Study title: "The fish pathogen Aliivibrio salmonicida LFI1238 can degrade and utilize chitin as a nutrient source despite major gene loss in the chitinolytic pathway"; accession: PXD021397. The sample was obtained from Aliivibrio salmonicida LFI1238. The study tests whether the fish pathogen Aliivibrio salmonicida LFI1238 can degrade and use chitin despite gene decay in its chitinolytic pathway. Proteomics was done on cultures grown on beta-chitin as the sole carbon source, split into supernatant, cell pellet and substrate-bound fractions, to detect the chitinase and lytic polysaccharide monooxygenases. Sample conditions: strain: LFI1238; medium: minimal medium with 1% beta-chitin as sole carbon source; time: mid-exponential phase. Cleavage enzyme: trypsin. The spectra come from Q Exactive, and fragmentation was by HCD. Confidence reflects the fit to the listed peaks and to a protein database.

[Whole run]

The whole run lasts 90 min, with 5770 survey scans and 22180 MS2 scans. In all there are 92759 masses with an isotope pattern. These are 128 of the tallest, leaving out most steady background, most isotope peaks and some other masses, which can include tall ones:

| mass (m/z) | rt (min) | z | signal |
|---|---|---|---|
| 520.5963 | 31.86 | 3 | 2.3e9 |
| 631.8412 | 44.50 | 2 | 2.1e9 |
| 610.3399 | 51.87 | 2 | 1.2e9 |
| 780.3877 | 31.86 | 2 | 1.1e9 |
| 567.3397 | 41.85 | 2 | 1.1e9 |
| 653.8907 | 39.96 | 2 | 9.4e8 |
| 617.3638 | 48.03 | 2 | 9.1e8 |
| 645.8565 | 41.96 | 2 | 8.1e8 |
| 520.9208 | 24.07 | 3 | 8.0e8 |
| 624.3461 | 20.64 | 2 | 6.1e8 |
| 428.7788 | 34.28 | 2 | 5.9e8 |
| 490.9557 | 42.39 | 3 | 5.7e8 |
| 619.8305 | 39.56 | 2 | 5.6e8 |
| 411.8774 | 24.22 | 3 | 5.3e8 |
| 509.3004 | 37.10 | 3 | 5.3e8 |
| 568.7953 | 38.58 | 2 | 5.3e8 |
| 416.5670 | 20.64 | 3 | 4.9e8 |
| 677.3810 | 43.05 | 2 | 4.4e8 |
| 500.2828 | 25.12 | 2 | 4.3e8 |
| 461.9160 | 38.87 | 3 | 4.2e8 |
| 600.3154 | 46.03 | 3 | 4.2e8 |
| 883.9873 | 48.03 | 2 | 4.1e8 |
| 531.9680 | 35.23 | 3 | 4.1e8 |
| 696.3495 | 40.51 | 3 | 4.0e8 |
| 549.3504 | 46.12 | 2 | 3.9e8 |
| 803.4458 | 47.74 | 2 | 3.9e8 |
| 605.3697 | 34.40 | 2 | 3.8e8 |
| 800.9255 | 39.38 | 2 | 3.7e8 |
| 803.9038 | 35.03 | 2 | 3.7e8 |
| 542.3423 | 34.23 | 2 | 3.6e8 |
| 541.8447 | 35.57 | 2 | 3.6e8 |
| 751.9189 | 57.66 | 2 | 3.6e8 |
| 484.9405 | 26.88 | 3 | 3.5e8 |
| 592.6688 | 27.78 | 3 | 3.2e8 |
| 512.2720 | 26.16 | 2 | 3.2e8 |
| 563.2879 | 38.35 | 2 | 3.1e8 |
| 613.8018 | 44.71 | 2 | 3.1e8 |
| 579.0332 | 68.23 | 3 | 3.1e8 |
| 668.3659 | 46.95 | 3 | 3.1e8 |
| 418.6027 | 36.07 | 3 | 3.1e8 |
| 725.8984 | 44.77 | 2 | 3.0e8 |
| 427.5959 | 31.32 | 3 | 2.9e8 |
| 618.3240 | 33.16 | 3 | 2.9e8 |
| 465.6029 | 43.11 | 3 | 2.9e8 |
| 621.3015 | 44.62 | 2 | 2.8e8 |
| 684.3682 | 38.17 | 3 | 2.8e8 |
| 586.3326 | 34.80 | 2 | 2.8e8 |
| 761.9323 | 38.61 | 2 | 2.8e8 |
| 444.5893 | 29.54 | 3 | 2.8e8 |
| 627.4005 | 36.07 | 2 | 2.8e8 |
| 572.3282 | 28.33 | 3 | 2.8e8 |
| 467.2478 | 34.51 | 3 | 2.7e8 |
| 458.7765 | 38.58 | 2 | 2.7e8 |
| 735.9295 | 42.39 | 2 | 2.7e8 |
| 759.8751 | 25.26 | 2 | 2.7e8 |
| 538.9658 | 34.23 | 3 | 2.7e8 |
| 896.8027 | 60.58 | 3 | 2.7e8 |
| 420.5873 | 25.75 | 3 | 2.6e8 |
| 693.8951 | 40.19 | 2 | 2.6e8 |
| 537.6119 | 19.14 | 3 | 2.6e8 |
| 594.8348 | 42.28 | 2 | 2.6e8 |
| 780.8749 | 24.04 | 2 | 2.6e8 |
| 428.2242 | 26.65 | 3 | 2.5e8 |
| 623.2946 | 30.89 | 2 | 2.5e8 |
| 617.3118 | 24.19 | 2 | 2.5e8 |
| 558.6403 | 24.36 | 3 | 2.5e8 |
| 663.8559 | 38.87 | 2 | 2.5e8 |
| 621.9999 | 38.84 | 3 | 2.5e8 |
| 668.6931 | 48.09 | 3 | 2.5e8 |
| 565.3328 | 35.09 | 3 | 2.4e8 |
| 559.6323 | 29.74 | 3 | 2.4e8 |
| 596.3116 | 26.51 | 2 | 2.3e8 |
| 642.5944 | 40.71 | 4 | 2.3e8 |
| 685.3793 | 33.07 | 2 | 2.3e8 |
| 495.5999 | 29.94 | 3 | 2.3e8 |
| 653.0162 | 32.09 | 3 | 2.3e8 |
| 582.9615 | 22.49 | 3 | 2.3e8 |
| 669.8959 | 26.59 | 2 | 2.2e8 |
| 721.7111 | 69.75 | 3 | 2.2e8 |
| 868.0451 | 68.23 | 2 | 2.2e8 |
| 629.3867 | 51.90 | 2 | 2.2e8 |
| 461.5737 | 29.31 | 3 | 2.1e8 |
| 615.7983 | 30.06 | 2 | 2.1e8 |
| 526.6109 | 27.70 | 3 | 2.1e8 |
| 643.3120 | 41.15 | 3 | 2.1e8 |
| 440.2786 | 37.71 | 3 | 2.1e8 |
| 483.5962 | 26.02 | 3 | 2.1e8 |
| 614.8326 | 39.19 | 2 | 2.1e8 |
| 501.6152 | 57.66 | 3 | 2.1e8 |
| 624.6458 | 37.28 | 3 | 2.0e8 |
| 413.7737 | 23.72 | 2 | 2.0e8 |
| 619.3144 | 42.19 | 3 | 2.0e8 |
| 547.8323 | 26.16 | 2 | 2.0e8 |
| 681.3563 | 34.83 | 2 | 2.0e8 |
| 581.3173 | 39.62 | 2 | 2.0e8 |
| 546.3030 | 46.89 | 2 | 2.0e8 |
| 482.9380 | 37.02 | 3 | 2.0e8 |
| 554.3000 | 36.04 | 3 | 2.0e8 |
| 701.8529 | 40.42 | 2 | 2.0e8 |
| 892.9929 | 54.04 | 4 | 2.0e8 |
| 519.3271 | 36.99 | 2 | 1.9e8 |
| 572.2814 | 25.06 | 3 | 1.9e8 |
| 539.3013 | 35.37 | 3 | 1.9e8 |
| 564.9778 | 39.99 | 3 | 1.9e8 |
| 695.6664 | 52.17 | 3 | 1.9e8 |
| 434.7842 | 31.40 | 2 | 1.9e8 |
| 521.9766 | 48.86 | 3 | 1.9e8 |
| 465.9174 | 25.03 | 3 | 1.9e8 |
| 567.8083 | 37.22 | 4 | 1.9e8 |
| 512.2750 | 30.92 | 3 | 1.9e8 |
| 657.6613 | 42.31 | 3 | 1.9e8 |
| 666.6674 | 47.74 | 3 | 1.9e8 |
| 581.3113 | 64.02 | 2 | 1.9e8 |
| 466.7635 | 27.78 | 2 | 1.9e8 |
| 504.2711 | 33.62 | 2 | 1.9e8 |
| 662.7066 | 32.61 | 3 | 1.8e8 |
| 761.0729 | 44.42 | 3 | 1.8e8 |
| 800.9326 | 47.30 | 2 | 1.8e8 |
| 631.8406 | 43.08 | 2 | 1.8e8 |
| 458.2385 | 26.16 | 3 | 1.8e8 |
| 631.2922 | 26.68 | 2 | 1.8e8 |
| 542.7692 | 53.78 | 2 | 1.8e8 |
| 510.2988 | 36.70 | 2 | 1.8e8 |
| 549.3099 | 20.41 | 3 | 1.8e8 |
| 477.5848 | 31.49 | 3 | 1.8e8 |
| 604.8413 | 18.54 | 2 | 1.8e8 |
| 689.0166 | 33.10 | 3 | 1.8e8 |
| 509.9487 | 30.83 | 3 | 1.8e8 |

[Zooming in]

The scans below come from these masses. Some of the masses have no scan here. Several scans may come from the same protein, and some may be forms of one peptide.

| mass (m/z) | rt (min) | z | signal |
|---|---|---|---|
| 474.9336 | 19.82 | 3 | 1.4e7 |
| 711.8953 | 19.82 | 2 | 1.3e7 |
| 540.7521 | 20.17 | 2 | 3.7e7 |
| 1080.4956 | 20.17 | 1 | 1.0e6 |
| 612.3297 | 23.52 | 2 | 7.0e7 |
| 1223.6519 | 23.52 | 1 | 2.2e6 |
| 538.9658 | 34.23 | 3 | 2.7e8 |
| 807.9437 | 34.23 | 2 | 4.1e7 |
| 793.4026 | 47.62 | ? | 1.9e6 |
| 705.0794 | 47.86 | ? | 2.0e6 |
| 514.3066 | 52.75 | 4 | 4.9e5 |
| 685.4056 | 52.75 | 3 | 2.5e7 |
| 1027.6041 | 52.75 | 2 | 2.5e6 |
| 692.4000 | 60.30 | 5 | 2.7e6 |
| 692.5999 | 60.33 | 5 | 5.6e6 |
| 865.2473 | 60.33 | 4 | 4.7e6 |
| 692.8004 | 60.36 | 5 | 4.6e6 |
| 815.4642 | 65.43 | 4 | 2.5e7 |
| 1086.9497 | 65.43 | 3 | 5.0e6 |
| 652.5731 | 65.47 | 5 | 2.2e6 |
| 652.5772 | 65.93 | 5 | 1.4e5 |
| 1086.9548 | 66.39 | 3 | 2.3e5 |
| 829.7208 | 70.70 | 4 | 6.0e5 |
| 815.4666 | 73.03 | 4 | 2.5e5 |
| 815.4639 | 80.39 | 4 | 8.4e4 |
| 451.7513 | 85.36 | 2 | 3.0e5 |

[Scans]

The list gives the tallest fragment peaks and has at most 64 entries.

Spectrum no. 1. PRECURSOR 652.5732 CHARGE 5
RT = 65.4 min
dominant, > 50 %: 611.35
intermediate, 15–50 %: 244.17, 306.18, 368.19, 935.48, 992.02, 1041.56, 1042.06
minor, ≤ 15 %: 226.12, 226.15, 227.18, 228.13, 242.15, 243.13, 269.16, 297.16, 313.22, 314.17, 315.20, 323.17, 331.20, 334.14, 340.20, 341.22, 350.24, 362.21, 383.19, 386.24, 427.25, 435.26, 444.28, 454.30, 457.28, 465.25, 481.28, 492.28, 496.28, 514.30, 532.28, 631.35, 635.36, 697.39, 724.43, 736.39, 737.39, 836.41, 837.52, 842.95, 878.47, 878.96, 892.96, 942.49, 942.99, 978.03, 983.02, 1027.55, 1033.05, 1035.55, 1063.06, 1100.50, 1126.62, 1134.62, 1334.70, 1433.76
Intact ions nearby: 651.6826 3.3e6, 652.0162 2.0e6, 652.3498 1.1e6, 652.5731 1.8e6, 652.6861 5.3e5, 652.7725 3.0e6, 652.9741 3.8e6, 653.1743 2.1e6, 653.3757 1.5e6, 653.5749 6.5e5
Plausible peptides:
* VVYSTVDAIEKHVLEADLVIGAVLIPGAAAPK	0.90
Labelled peaks: y2 +PK = 244.17, y3 +A = 315.20, y4 +A = 386.24, y5 +A = 457.28, y6 +G = 514.30, y7 +P = 611.35, y7++ = 306.18, y8 +I = 724.43, y9 +L = 837.52, b3 +VVY = 362.21, b17++ = 935.48, b18++ +L = 992.02, b19++ +V = 1041.56, b21++ +IG = 1126.62, y2-H2O = 226.15, b5-H2O = 532.28, b6-H2O = 631.35, b18-H2O++ = 983.02, b19-NH3++ = 1033.05, internal PGA = 226.12, internal LI = 227.18, internal GAV = 228.13, internal IGA = 242.15, internal IE = 243.13, internal PGAA = 297.16, internal AIE = 314.17, internal VIGA = 341.22, internal PGAAA = 368.19, internal PGAAAP = 465.25, b19++ M+1 = 1042.06

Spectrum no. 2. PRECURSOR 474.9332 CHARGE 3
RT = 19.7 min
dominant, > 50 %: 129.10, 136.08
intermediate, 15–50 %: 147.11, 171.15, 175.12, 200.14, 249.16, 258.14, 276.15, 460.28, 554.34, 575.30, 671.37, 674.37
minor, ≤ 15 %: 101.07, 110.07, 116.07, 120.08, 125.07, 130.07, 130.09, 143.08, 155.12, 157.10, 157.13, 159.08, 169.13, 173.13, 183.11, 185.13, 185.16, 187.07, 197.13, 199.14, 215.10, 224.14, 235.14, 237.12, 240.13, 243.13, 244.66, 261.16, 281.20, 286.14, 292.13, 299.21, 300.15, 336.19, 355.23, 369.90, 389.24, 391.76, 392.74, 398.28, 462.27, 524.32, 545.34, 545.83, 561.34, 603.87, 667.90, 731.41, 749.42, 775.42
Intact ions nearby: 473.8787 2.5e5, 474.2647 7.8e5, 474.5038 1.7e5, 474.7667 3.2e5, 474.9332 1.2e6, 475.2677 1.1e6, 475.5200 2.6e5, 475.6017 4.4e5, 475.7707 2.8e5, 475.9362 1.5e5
Plausible peptides:
* AKVVYSTVDAIEK	0.99
Labelled peaks: y1 +K = 147.11, y2 +E = 276.15, y3 +I = 389.24, y4 +A = 460.28, y5 +D = 575.30, y6 +V = 674.37, y7 +T = 775.42, b2 +AK = 200.14, b3 +V = 299.21, b4 +V = 398.28, b5 +Y = 561.34, b7 +ST = 749.42, y1-H2O = 129.10, y1-NH3 = 130.09, y2-H2O = 258.14, b2-NH3 = 183.11, b3-H2O = 281.20, b7-H2O = 731.41, internal AI-CO = 157.13, internal DA-CO = 159.08, internal VV-CO = 171.15, internal AI = 185.13, internal DA = 187.07, internal VV = 199.14, internal VD = 215.10, internal IE = 243.13, internal VDA = 286.14, internal DAI = 300.15, imm Y = 136.08

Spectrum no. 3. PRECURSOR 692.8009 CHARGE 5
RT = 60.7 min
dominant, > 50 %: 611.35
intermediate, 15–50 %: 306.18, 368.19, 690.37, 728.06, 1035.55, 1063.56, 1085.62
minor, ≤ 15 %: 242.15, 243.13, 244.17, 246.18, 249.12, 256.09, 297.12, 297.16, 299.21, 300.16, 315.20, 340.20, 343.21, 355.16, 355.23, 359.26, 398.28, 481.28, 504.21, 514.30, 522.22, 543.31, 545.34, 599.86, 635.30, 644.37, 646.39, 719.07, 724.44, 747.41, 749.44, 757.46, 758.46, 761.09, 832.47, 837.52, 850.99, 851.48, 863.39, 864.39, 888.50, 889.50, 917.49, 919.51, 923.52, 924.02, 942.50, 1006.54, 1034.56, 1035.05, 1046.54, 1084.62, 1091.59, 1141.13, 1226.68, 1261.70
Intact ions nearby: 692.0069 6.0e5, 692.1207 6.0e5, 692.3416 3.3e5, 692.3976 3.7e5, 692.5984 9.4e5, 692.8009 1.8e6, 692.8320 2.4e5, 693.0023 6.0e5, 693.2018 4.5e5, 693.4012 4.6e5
Plausible peptides:
* AKVVYSTVDAIEKHVLEADLVIGAVLIPGAAAPK at M+2	0.90
Labelled peaks: y2 +PK = 244.17, y3 +A = 315.20, y6 +GAA = 514.30, y7 +P = 611.35, y7++ = 306.18, y8 +I = 724.44, y9 +L = 837.52, b3 +AKV = 299.21, b4 +V = 398.28, b10 = 1034.56, b19++ = 1035.05, b19+++ = 690.37, b20++ +L = 1091.59, b20+++ = 728.06, b21++ +V = 1141.13, b21+++ = 761.09, b24++ +IGA = 1261.70, internal IGA = 242.15, internal IE = 243.13, internal PGAA = 297.16, internal DAI = 300.16, internal PGAAA = 368.19, b19++ M+1 = 1035.55

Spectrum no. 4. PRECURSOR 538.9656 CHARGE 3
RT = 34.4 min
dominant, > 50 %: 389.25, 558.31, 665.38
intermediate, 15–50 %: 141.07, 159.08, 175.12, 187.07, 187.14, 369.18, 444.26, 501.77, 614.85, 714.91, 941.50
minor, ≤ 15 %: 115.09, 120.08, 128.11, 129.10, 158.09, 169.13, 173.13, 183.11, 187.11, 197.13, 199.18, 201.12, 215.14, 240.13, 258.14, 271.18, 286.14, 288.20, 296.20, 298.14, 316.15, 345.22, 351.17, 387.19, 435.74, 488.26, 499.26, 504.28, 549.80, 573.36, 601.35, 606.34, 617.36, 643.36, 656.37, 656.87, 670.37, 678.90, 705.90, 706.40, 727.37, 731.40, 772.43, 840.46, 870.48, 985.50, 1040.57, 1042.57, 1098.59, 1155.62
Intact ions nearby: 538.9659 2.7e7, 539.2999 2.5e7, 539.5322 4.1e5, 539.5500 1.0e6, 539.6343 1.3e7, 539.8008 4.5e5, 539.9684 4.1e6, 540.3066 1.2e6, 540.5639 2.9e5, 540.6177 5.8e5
Plausible peptides:
* ADVTILDRNLDTLR	0.99
Labelled peaks: y1 +R = 175.12, y2 +L = 288.20, y3 +T = 389.25, y4 +D = 504.28, y5 +L = 617.36, y6 +N = 731.40, y7++ +R = 444.26, y8++ +D = 501.77, y9++ +L = 558.31, y10++ +I = 614.85, y11++ +T = 665.38, y12++ +V = 714.91, y13++ +D = 772.43, b2 +AD = 187.07, b3 +V = 286.14, b4 +T = 387.19, y1-NH3 = 158.09, y2-NH3 = 271.18, y7-NH3 = 870.48, y7-NH3++ = 435.74, y8-NH3 = 985.50, y9-NH3 = 1098.59, y9-NH3++ = 549.80, y10-NH3++ = 606.34, y11-H2O++ = 656.37, y11-NH3++ = 656.87, y12-H2O++ = 705.90, y12-NH3++ = 706.40, b4-H2O = 369.18, a2 = 159.08, a3 = 258.14, internal VT-CO = 173.13, internal VT-H2O = 183.11, internal TI-CO = 187.14, internal TI-H2O = 197.13, internal VT = 201.12, internal TI = 215.14, internal DVT-H2O = 298.14, internal DVT = 316.15, internal LDRN = 499.26

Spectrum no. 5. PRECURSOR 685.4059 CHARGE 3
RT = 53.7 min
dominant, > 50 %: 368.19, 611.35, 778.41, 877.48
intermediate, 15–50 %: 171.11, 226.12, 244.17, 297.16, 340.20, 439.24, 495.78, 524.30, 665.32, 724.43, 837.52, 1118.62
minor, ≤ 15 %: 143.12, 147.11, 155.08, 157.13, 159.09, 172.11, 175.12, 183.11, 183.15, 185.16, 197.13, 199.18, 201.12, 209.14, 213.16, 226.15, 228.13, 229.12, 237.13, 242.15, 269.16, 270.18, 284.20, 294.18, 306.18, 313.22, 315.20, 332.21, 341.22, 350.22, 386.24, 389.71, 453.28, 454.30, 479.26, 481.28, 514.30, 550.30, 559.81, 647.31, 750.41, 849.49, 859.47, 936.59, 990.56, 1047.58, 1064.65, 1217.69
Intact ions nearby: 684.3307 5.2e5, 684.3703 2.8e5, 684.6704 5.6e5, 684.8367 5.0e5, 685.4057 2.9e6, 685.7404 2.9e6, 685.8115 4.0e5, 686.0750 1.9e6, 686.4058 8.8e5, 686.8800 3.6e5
Compared with scan 1, this peptide measures about 1204.63 Da lighter. Shared peaks include scan 1's y2, y3, y4, y6, y7, y7++, y8 and y9. Moved by the same mass, divided by the ion's charge: that scan's b18++ to 389.71 (b7++ here), b19++ to 439.24 (b8++ here), b21++ to 524.30 (b10++ here).
Plausible peptides:
* HVLEADLVIGAVLIPGAAAPK	0.99
Labelled peaks: y1 +K = 147.11, y2 +P = 244.17, y3 +A = 315.20, y4 +A = 386.24, y6 +GA = 514.30, y7 +P = 611.35, y7++ = 306.18, y8 +I = 724.43, y9 +L = 837.52, y10 +V = 936.59, y12 +GA = 1064.65, b2 +HV = 237.13, b3 +L = 350.22, b4 +E = 479.26, b5 +A = 550.30, b6 +D = 665.32, b7 +L = 778.41, b7++ = 389.71, b8 +V = 877.48, b8++ = 439.24, b9 +I = 990.56, b9++ = 495.78, b10 +G = 1047.58, b10++ = 524.30, b11 +A = 1118.62, b11++ = 559.81, b12 +V = 1217.69, y2-H2O = 226.15, b3-H2O = 332.21, b6-H2O = 647.31, b8-H2O = 859.47, a2 = 209.14, a7 = 750.41, a8 = 849.49, internal IG-CO = 143.12, internal PG = 155.08, internal IG = 171.11, internal VL-CO = 185.16, internal DL-CO = 201.12, internal VL = 213.16, internal PGA = 226.12, internal GAV = 228.13, internal DL = 229.12, internal IGA = 242.15, internal VIG = 270.18, internal AVL = 284.20, internal PGAA = 297.16, internal VIGA = 341.22, internal PGAAA = 368.19

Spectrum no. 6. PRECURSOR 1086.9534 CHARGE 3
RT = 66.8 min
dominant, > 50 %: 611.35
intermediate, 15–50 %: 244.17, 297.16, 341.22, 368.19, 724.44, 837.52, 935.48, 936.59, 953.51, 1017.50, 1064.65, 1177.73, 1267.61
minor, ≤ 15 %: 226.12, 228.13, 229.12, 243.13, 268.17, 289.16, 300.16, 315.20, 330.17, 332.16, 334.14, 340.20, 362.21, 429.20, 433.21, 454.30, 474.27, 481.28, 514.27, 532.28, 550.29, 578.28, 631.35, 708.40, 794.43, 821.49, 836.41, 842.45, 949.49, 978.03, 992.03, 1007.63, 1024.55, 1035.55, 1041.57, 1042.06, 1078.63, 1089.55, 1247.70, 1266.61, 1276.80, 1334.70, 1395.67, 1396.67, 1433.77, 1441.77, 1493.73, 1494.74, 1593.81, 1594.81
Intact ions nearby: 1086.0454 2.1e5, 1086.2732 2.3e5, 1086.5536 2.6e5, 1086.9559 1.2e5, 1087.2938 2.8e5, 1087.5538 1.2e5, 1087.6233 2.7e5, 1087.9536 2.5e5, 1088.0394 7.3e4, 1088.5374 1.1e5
Same neutral mass as scan 1, in a different charge state. Recurring here: scan 1's b17++, b18++, b19++, y2, y3, y7, y8 and y9.
Plausible peptides:
* VVYSTVDAIEKHVLEADLVIGAVLIPGAAAPK	0.90
Labelled peaks: y2 +PK = 244.17, y3 +A = 315.20, y7 = 611.35, y8 +I = 724.44, y9 +L = 837.52, y10 +V = 936.59, y11 +A = 1007.63, y12 +G = 1064.65, y13 +I = 1177.73, y14 +V = 1276.80, b3 +VVY = 362.21, b5 +ST = 550.29, b13 = 1441.77, b15++ +LE = 842.45, b17++ +AD = 935.48, b18++ +L = 992.03, b19++ +V = 1041.57, b5-H2O = 532.28, b6-H2O = 631.35, internal PGA = 226.12, internal GAV = 228.13, internal DL = 229.12, internal IE = 243.13, internal IPG = 268.17, internal PGAA = 297.16, internal DAI = 300.16, internal VIGA = 341.22, internal PGAAA = 368.19, internal DAIE = 429.20

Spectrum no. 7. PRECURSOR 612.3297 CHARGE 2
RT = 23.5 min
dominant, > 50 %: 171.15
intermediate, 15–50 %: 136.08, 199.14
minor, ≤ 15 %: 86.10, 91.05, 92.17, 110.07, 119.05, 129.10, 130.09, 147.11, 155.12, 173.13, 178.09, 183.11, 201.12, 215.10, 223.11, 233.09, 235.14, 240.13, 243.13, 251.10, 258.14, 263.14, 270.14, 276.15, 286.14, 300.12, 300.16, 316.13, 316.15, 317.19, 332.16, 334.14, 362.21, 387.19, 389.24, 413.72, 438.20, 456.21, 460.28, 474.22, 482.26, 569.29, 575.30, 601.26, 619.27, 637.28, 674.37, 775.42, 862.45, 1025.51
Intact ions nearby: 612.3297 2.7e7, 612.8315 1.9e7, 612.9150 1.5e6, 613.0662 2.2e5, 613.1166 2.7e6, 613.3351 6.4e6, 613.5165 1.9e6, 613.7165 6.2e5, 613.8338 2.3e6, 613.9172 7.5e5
Compared with scan 2, this peptide measures about 199.13 Da lighter. Shared peaks include scan 2's y1, y2, y3, y4, y5, y6 and y7. Shifted by that mass: that scan's b4 to 199.14 (b2 here), b5 to 362.21 (b3 here).
Plausible peptides:
* VVYSTVDAIEK	0.99
Labelled peaks: y1 +K = 147.11, y2 +E = 276.15, y3 +I = 389.24, y4 +A = 460.28, y5 +D = 575.30, y6 +V = 674.37, y7 +T = 775.42, y8 +S = 862.45, y9 +Y = 1025.51, b2 +VV = 199.14, b3 +Y = 362.21, y1-H2O = 129.10, y1-NH3 = 130.09, y2-H2O = 258.14, a2 = 171.15, internal TV-CO = 173.13, internal TV-H2O = 183.11, internal TV = 201.12, internal VD = 215.10, internal YS-CO = 223.11, internal YS-H2O = 233.09, internal VY-CO = 235.14, internal IE = 243.13, internal YS = 251.10, internal VY = 263.14, internal VDA = 286.14, internal DAI = 300.16, internal TVD = 316.15, internal TVDA = 387.19, imm L/I = 86.10, imm Y = 136.08

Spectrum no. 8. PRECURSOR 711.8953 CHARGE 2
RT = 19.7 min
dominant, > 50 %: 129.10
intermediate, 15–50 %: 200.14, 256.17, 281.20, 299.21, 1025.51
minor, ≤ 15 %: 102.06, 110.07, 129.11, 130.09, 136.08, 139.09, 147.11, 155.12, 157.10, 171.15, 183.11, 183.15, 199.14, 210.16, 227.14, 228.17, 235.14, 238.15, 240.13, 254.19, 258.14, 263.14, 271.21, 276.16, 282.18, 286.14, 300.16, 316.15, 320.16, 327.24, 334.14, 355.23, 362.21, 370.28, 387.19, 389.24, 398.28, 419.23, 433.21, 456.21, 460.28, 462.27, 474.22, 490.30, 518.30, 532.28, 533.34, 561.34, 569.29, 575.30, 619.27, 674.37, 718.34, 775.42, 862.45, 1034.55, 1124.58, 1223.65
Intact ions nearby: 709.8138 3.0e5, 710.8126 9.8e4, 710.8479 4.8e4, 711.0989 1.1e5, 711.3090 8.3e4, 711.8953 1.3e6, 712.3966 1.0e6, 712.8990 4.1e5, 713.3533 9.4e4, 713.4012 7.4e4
Same neutral mass as scan 2, in a different charge state and at about the same time. The peaks in common include that scan's b5, y1, y2, y3, y4, y5, y6 and y7.
Plausible peptides:
* AKVVYSTVDAIEK	0.99
Labelled peaks: y1 +K = 147.11, y2 +E = 276.16, y3 +I = 389.24, y4 +A = 460.28, y5 +D = 575.30, y6 +V = 674.37, y7 +T = 775.42, y8 +S = 862.45, y9 +Y = 1025.51, y10 +V = 1124.58, y11 +V = 1223.65, b2 +AK = 200.14, b3 +V = 299.21, b4 +V = 398.28, b5 +Y = 561.34, b10 = 1034.55, y1-H2O = 129.10, y1-NH3 = 130.09, y2-H2O = 258.14, b2-NH3 = 183.11, b3-H2O = 281.20, b3-NH3 = 282.18, a3 = 271.21, a4 = 370.28, a5 = 533.34, internal VV-CO = 171.15, internal VV = 199.14, internal KV = 228.17, internal VY-CO = 235.14, internal VY = 263.14, internal VDA = 286.14, internal DAI = 300.16, internal TVD = 316.15, internal KVV = 327.24, internal VVY = 362.21, internal TVDA = 387.19, internal KVVY = 490.30, imm E = 102.06, imm Y = 136.08

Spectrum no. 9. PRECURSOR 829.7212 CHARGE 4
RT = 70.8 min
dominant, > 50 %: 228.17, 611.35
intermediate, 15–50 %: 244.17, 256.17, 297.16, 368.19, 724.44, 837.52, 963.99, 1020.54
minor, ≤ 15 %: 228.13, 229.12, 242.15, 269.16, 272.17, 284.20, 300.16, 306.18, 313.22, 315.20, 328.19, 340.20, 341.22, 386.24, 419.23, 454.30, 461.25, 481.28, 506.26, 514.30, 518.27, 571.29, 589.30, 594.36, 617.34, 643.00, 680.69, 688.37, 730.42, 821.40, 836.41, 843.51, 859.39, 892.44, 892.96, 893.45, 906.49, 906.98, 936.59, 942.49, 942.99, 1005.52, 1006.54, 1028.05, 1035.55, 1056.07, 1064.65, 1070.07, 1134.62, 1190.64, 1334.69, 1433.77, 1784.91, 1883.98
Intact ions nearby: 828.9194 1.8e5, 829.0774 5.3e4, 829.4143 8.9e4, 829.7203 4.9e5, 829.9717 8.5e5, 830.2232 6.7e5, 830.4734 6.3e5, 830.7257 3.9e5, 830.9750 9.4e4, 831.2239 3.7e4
Relative to scan 6, the neutral mass is about 57.02 Da heavier. The peaks in common include that scan's y2, y3, y7, y8, y9, y10 and y12. Moved by the same mass, divided by the ion's charge: scan 6's b3 to 419.23, b17++ to 963.99, b18++ to 1020.54, b19++ to 1070.07.
Plausible peptides:
* (+57.02)-VVYSTVDAIEKHVLEADLVIGAVLIPGAAAPK	0.75
Labelled peaks: y2 +PK = 244.17, y3 +A = 315.20, y4 +A = 386.24, y6 +GA = 514.30, y7 +P = 611.35, y7++ = 306.18, y8 +I = 724.44, y9 +L = 837.52, y10 +V = 936.59, y12 +GA = 1064.65, b2 +(+57.02)-VV = 256.17, b3 +Y = 419.23, b4 +S = 506.26, b7 +TVD = 821.40, b8 +A = 892.44, b9 +I = 1005.52, b17++ = 963.99, b17+++ = 643.00, b18++ +L = 1020.54, b18+++ = 680.69, b19++ +V = 1070.07, b22++ +IGA = 1190.64, b5-H2O = 589.30, b6-H2O = 688.37, a2 = 228.17, internal GAV = 228.13, internal DL = 229.12, internal IGA = 242.15, internal AVL = 284.20, internal PGAA = 297.16, internal DAI = 300.16, internal DLV = 328.19, internal VIGA = 341.22, internal PGAAA = 368.19

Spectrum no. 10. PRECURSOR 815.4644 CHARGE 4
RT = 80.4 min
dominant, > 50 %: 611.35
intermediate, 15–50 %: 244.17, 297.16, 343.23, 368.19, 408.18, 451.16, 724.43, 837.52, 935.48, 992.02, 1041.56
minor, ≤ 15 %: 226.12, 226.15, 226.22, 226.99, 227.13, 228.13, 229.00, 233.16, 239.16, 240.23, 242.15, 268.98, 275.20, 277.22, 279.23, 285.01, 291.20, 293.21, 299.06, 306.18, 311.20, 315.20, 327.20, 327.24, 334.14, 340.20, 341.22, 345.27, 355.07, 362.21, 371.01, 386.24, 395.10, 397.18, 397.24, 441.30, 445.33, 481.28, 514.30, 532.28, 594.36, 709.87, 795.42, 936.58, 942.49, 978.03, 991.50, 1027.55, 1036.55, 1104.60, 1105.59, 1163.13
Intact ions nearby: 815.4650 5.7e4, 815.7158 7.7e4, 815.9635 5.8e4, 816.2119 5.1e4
Same neutral mass as scan 1, at another charge, but 15 min later. Recurring here: scan 1's y2, y3, y4, y6, y7, y7++, y8 and y9.
Plausible peptides:
* VVYSTVDAIEKHVLEADLVIGAVLIPGAAAPK	0.90
Labelled peaks: y2 +PK = 244.17, y3 +A = 315.20, y4 +A = 386.24, y6 +GA = 514.30, y7 +P = 611.35, y7++ = 306.18, y8 +I = 724.43, y9 +L = 837.52, y10 +V = 936.58, b3 +VVY = 362.21, b17++ = 935.48, b18++ +L = 992.02, b19++ +V = 1041.56, y2-H2O = 226.15, b5-H2O = 532.28, internal PGA = 226.12, internal GAV = 228.13, internal IGA = 242.15, internal PGAA = 297.16, internal VIGA = 341.22, internal PGAAA = 368.19

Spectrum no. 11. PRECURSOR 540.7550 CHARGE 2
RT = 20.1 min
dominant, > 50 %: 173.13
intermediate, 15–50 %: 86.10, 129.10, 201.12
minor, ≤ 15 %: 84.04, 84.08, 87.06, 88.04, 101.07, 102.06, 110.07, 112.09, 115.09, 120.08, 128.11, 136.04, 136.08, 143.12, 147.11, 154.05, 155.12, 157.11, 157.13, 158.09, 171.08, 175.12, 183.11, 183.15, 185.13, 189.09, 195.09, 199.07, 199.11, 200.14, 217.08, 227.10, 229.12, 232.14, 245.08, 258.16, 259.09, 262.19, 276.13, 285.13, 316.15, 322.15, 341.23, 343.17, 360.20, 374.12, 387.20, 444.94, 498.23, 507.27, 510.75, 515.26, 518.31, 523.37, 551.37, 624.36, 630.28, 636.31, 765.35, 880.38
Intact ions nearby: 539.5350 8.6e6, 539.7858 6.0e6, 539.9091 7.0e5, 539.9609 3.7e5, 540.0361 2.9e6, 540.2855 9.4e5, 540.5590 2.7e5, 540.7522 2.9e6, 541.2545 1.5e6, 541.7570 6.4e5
Plausible peptides:
* SLDEEFQGR	0.90
Labelled peaks: y1 +R = 175.12, y2 +G = 232.14, y3 +Q = 360.20, y4 +F = 507.27, y5 +E = 636.31, y6 +E = 765.35, y7 +D = 880.38, b2 +SL = 201.12, b3 +D = 316.15, y1-H2O = 157.11, y1-NH3 = 158.09, y3-NH3 = 343.17, b2-H2O = 183.11, a2 = 173.13, internal DE-CO = 217.08, internal LD = 229.12, internal DE = 245.08, internal EE = 259.09, internal FQ = 276.13, internal DEE = 374.12, imm E-H2O = 84.04, imm L/I = 86.10, imm D = 88.04, imm Q = 101.07, imm E = 102.06, imm R-NH3 = 112.09, imm F = 120.08

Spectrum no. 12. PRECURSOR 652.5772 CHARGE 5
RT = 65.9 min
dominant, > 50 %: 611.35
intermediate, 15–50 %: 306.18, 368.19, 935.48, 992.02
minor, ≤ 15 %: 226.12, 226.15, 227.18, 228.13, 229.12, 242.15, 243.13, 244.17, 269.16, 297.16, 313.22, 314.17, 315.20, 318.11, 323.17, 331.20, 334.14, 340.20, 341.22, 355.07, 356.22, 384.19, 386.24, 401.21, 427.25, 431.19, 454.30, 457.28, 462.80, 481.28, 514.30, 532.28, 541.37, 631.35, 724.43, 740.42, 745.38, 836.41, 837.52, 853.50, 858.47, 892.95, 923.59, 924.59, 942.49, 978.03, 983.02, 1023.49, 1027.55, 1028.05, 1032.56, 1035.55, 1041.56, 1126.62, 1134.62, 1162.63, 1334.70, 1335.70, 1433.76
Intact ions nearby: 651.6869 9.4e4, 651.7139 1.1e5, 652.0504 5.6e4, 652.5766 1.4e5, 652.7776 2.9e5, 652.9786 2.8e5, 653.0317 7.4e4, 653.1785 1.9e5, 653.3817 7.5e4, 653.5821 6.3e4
The same neutral mass as scan 6, in a different charge state. Shared peaks include scan 6's b17++, b18++, b19++, y2, y3, y7, y8 and y9.
Plausible peptides:
* VVYSTVDAIEKHVLEADLVIGAVLIPGAAAPK	0.90
Labelled peaks: y2 +PK = 244.17, y3 +A = 315.20, y4 +A = 386.24, y5 +A = 457.28, y6 +G = 514.30, y7 +P = 611.35, y7++ = 306.18, y8 +I = 724.43, y9 +L = 837.52, b17++ = 935.48, b18++ +L = 992.02, b19++ +V = 1041.56, b21++ +IG = 1126.62, y2-H2O = 226.15, b5-H2O = 532.28, b6-H2O = 631.35, b18-H2O++ = 983.02, b19-H2O++ = 1032.56, internal PGA = 226.12, internal LI = 227.18, internal GAV = 228.13, internal DL = 229.12, internal IGA = 242.15, internal IE = 243.13, internal PGAA = 297.16, internal AIE = 314.17, internal VIGA = 341.22, internal PGAAA = 368.19

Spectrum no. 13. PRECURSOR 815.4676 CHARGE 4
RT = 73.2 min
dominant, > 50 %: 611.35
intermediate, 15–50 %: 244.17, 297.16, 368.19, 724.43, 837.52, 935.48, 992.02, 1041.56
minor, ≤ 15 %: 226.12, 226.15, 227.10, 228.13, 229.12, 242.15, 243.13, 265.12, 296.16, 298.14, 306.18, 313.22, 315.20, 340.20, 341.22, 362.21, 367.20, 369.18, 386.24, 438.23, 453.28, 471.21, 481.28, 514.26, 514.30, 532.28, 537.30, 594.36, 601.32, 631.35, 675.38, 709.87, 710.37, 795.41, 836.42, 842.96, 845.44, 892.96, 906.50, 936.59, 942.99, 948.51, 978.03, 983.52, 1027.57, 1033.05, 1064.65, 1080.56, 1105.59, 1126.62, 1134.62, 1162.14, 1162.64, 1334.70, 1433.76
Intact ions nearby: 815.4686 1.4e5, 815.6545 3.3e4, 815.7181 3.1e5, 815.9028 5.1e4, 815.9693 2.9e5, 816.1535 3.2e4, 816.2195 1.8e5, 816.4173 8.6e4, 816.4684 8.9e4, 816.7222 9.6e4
Same neutral mass as scan 6, in a different charge state, but 6 min later. The peaks in common include scan 6's b19++, y2, y3, y7, y8, y9, y10 and y12.
Plausible peptides:
* VVYSTVDAIEKHVLEADLVIGAVLIPGAAAPK	0.90
Labelled peaks: y2 +PK = 244.17, y3 +A = 315.20, y4 +A = 386.24, y6 +GA = 514.30, y7 +P = 611.35, y7++ = 306.18, y8 +I = 724.43, y9 +L = 837.52, y10 +V = 936.59, y12 +GA = 1064.65, b3 +VVY = 362.21, b9 = 948.51, b17++ = 935.48, b18++ +L = 992.02, b19++ +V = 1041.56, b21++ +IG = 1126.62, y2-H2O = 226.15, b5-H2O = 532.28, b6-H2O = 631.35, b19-NH3++ = 1033.05, internal PGA = 226.12, internal GAV = 228.13, internal DL = 229.12, internal IGA = 242.15, internal IE = 243.13, internal PGAA = 297.16, internal VIGA = 341.22, internal PGAAA = 368.19

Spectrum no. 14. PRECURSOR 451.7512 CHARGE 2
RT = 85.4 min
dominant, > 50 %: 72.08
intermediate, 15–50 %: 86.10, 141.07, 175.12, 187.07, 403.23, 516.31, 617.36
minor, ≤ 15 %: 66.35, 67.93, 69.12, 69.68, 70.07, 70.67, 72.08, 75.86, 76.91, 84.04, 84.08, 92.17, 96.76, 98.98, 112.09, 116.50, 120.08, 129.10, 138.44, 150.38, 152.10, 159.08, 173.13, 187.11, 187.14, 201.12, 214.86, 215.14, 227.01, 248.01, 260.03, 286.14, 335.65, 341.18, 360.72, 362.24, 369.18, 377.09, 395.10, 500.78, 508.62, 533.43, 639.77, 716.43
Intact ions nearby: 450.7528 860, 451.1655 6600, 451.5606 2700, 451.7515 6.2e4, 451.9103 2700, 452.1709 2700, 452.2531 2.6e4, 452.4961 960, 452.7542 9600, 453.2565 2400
Relative to scan 4, the neutral mass is about 712.39 Da lighter. Shared peaks include scan 4's b2, b3 and y1.
Plausible peptides:
* ADVTILDR	0.99
Labelled peaks: y1 +R = 175.12, y3 +LD = 403.23, y4 +I = 516.31, y5 +T = 617.36, y6 +V = 716.43, b2 +AD = 187.07, b3 +V = 286.14, b4-H2O = 369.18, a2 = 159.08, internal VT-CO = 173.13, internal TI-CO = 187.14, internal VT = 201.12, internal TI = 215.14, imm V = 72.08, imm L/I = 86.10, imm R-NH3 = 112.09

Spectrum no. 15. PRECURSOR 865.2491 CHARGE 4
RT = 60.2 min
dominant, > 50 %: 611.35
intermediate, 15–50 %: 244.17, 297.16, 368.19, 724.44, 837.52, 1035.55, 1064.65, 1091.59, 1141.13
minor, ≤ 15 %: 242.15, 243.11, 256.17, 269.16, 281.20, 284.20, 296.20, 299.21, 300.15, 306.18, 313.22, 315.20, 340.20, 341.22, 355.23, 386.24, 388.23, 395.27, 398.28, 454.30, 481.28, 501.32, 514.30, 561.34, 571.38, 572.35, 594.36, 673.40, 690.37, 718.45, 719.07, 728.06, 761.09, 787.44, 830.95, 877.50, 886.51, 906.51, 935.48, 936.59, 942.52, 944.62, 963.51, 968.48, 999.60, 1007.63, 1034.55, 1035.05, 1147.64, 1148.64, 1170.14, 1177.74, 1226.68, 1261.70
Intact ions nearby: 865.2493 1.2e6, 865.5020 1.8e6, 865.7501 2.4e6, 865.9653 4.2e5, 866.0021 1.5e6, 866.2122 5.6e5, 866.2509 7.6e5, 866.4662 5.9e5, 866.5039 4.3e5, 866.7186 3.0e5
Against scan 12, this peptide measures about 199.12 Da heavier. Recurring here: that scan's y2, y3, y4, y6, y7, y7++, y8 and y9. Shifted by that mass, divided by the ion's charge: scan 12's b17++ to 1035.05 (b19++ here), b18++ to 1091.59 (b20++ here), b19++ to 1141.13 (b21++ here).
Plausible peptides:
* AKVVYSTVDAIEKHVLEADLVIGAVLIPGAAAPK	0.99
Labelled peaks: y2 +PK = 244.17, y3 +A = 315.20, y4 +A = 386.24, y6 +GA = 514.30, y7 +P = 611.35, y7++ = 306.18, y8 +I = 724.44, y9 +L = 837.52, y10 +V = 936.59, y11 +A = 1007.63, y12 +G = 1064.65, y13 +I = 1177.74, b3 +AKV = 299.21, b4 +V = 398.28, b5 +Y = 561.34, b9 = 963.51, b10 +A = 1034.55, b11 +I = 1147.64, b16++ = 877.50, b19++ +EAD = 1035.05, b19+++ = 690.37, b20++ +L = 1091.59, b20+++ = 728.06, b21++ +V = 1141.13, b21+++ = 761.09, b24++ +IGA = 1261.70, b3-H2O = 281.20, internal IGA = 242.15, internal AVL = 284.20, internal PGAA = 297.16, internal DAI = 300.15, internal VIGA = 341.22, internal PGAAA = 368.19, b19++ M+1 = 1035.55
Apparently also in the isolation window: VPVVVDAGIGAPSHAAFAM(+15.99)ELGADAVLVNTAIAAAR, 4+, precursor 865.96. Ions: b3 = 296.20, y4 = 388.23, b4 = 395.27, y5 = 501.32, y6 = 572.35, y7 = 673.40, y8 = 787.44, y9 = 886.51, y10 = 999.60

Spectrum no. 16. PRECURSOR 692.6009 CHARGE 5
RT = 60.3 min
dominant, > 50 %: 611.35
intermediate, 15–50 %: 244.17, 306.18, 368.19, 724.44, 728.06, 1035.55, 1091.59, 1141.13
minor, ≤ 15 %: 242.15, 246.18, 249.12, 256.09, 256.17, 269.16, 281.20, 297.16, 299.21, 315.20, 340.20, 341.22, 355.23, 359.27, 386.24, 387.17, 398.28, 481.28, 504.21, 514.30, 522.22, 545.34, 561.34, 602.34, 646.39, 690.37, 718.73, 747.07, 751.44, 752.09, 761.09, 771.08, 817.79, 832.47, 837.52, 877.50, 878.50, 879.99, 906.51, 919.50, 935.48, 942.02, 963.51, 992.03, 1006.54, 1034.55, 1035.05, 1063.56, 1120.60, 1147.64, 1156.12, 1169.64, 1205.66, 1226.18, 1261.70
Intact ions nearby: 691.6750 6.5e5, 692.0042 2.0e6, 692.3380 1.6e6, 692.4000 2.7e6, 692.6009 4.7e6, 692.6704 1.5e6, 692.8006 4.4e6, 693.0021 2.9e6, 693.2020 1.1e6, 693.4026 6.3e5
Plausible peptides:
* AKVVYSTVDAIEKHVLEADLVIGAVLIPGAAAPK at M+1	0.99
Labelled peaks: y2 +PK = 244.17, y3 +A = 315.20, y4 +A = 386.24, y6 +GA = 514.30, y7 +P = 611.35, y7++ = 306.18, y8 +I = 724.44, y9 +L = 837.52, b3 +AKV = 299.21, b4 +V = 398.28, b5 +Y = 561.34, b9 = 963.51, b10 +A = 1034.55, b11 +I = 1147.64, b16++ = 877.50, b17++ +E = 942.02, b19++ +AD = 1035.05, b19+++ = 690.37, b20++ +L = 1091.59, b20+++ = 728.06, b21++ +V = 1141.13, b21+++ = 761.09, b23++ +IG = 1226.18, b23+++ = 817.79, b24++ +A = 1261.70, b3-H2O = 281.20, internal IGA = 242.15, internal PGAA = 297.16, internal VIGA = 341.22, internal PGAAA = 368.19, b19++ M+1 = 1035.55

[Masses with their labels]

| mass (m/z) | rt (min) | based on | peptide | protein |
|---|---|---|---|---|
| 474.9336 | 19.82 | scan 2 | AKVVYSTVDAIEK | aladh |
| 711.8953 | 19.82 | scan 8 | AKVVYSTVDAIEK | aladh |
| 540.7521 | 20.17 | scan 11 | SLDEEFQGR | aladh |
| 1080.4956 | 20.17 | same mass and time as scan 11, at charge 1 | SLDEEFQGR | aladh |
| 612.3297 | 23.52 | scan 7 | VVYSTVDAIEK | aladh |
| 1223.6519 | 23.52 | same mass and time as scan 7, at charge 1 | VVYSTVDAIEK | aladh |
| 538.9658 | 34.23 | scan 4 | ADVTILDRNLDTLR | aladh |
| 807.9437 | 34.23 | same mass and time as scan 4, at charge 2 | ADVTILDRNLDTLR | aladh |
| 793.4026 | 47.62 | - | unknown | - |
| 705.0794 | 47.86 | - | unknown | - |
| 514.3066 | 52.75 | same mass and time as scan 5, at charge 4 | HVLEADLVIGAVLIPGAAAPK | aladh |
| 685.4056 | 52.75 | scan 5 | HVLEADLVIGAVLIPGAAAPK | aladh |
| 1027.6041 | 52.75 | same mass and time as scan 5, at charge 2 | HVLEADLVIGAVLIPGAAAPK | aladh |
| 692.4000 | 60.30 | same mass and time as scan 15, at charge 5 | AKVVYSTVDAIEKHVLEADLVIGAVLIPGAAAPK | aladh |
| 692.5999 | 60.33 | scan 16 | AKVVYSTVDAIEKHVLEADLVIGAVLIPGAAAPK at M+1 | aladh |
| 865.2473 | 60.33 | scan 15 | AKVVYSTVDAIEKHVLEADLVIGAVLIPGAAAPK | aladh |
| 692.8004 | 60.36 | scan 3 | AKVVYSTVDAIEKHVLEADLVIGAVLIPGAAAPK at M+2 | aladh |
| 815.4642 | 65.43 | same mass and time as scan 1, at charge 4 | VVYSTVDAIEKHVLEADLVIGAVLIPGAAAPK | aladh |
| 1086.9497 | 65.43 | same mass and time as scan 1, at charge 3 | VVYSTVDAIEKHVLEADLVIGAVLIPGAAAPK | aladh |
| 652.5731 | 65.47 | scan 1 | VVYSTVDAIEKHVLEADLVIGAVLIPGAAAPK | aladh |
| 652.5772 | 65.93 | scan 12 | VVYSTVDAIEKHVLEADLVIGAVLIPGAAAPK | aladh |
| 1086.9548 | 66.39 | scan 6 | VVYSTVDAIEKHVLEADLVIGAVLIPGAAAPK | aladh |
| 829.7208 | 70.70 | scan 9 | (+57.02)-VVYSTVDAIEKHVLEADLVIGAVLIPGAAAPK (uncertain) | aladh, if the peptide is right |
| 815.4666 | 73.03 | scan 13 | VVYSTVDAIEKHVLEADLVIGAVLIPGAAAPK | aladh |
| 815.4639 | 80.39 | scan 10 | VVYSTVDAIEKHVLEADLVIGAVLIPGAAAPK | aladh |
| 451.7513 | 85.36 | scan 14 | ADVTILDR | aladh |

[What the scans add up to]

- Scans 1, 2, 3, 4, 5, 6, 7, 8, 10, 11, 12, 13, 14, 15 and 16: 8 peptides of Alanine dehydrogenase (aladh, B6ENN0). These scans cover residues 192-248 of its 372 residues. Scan 9 may belong here too.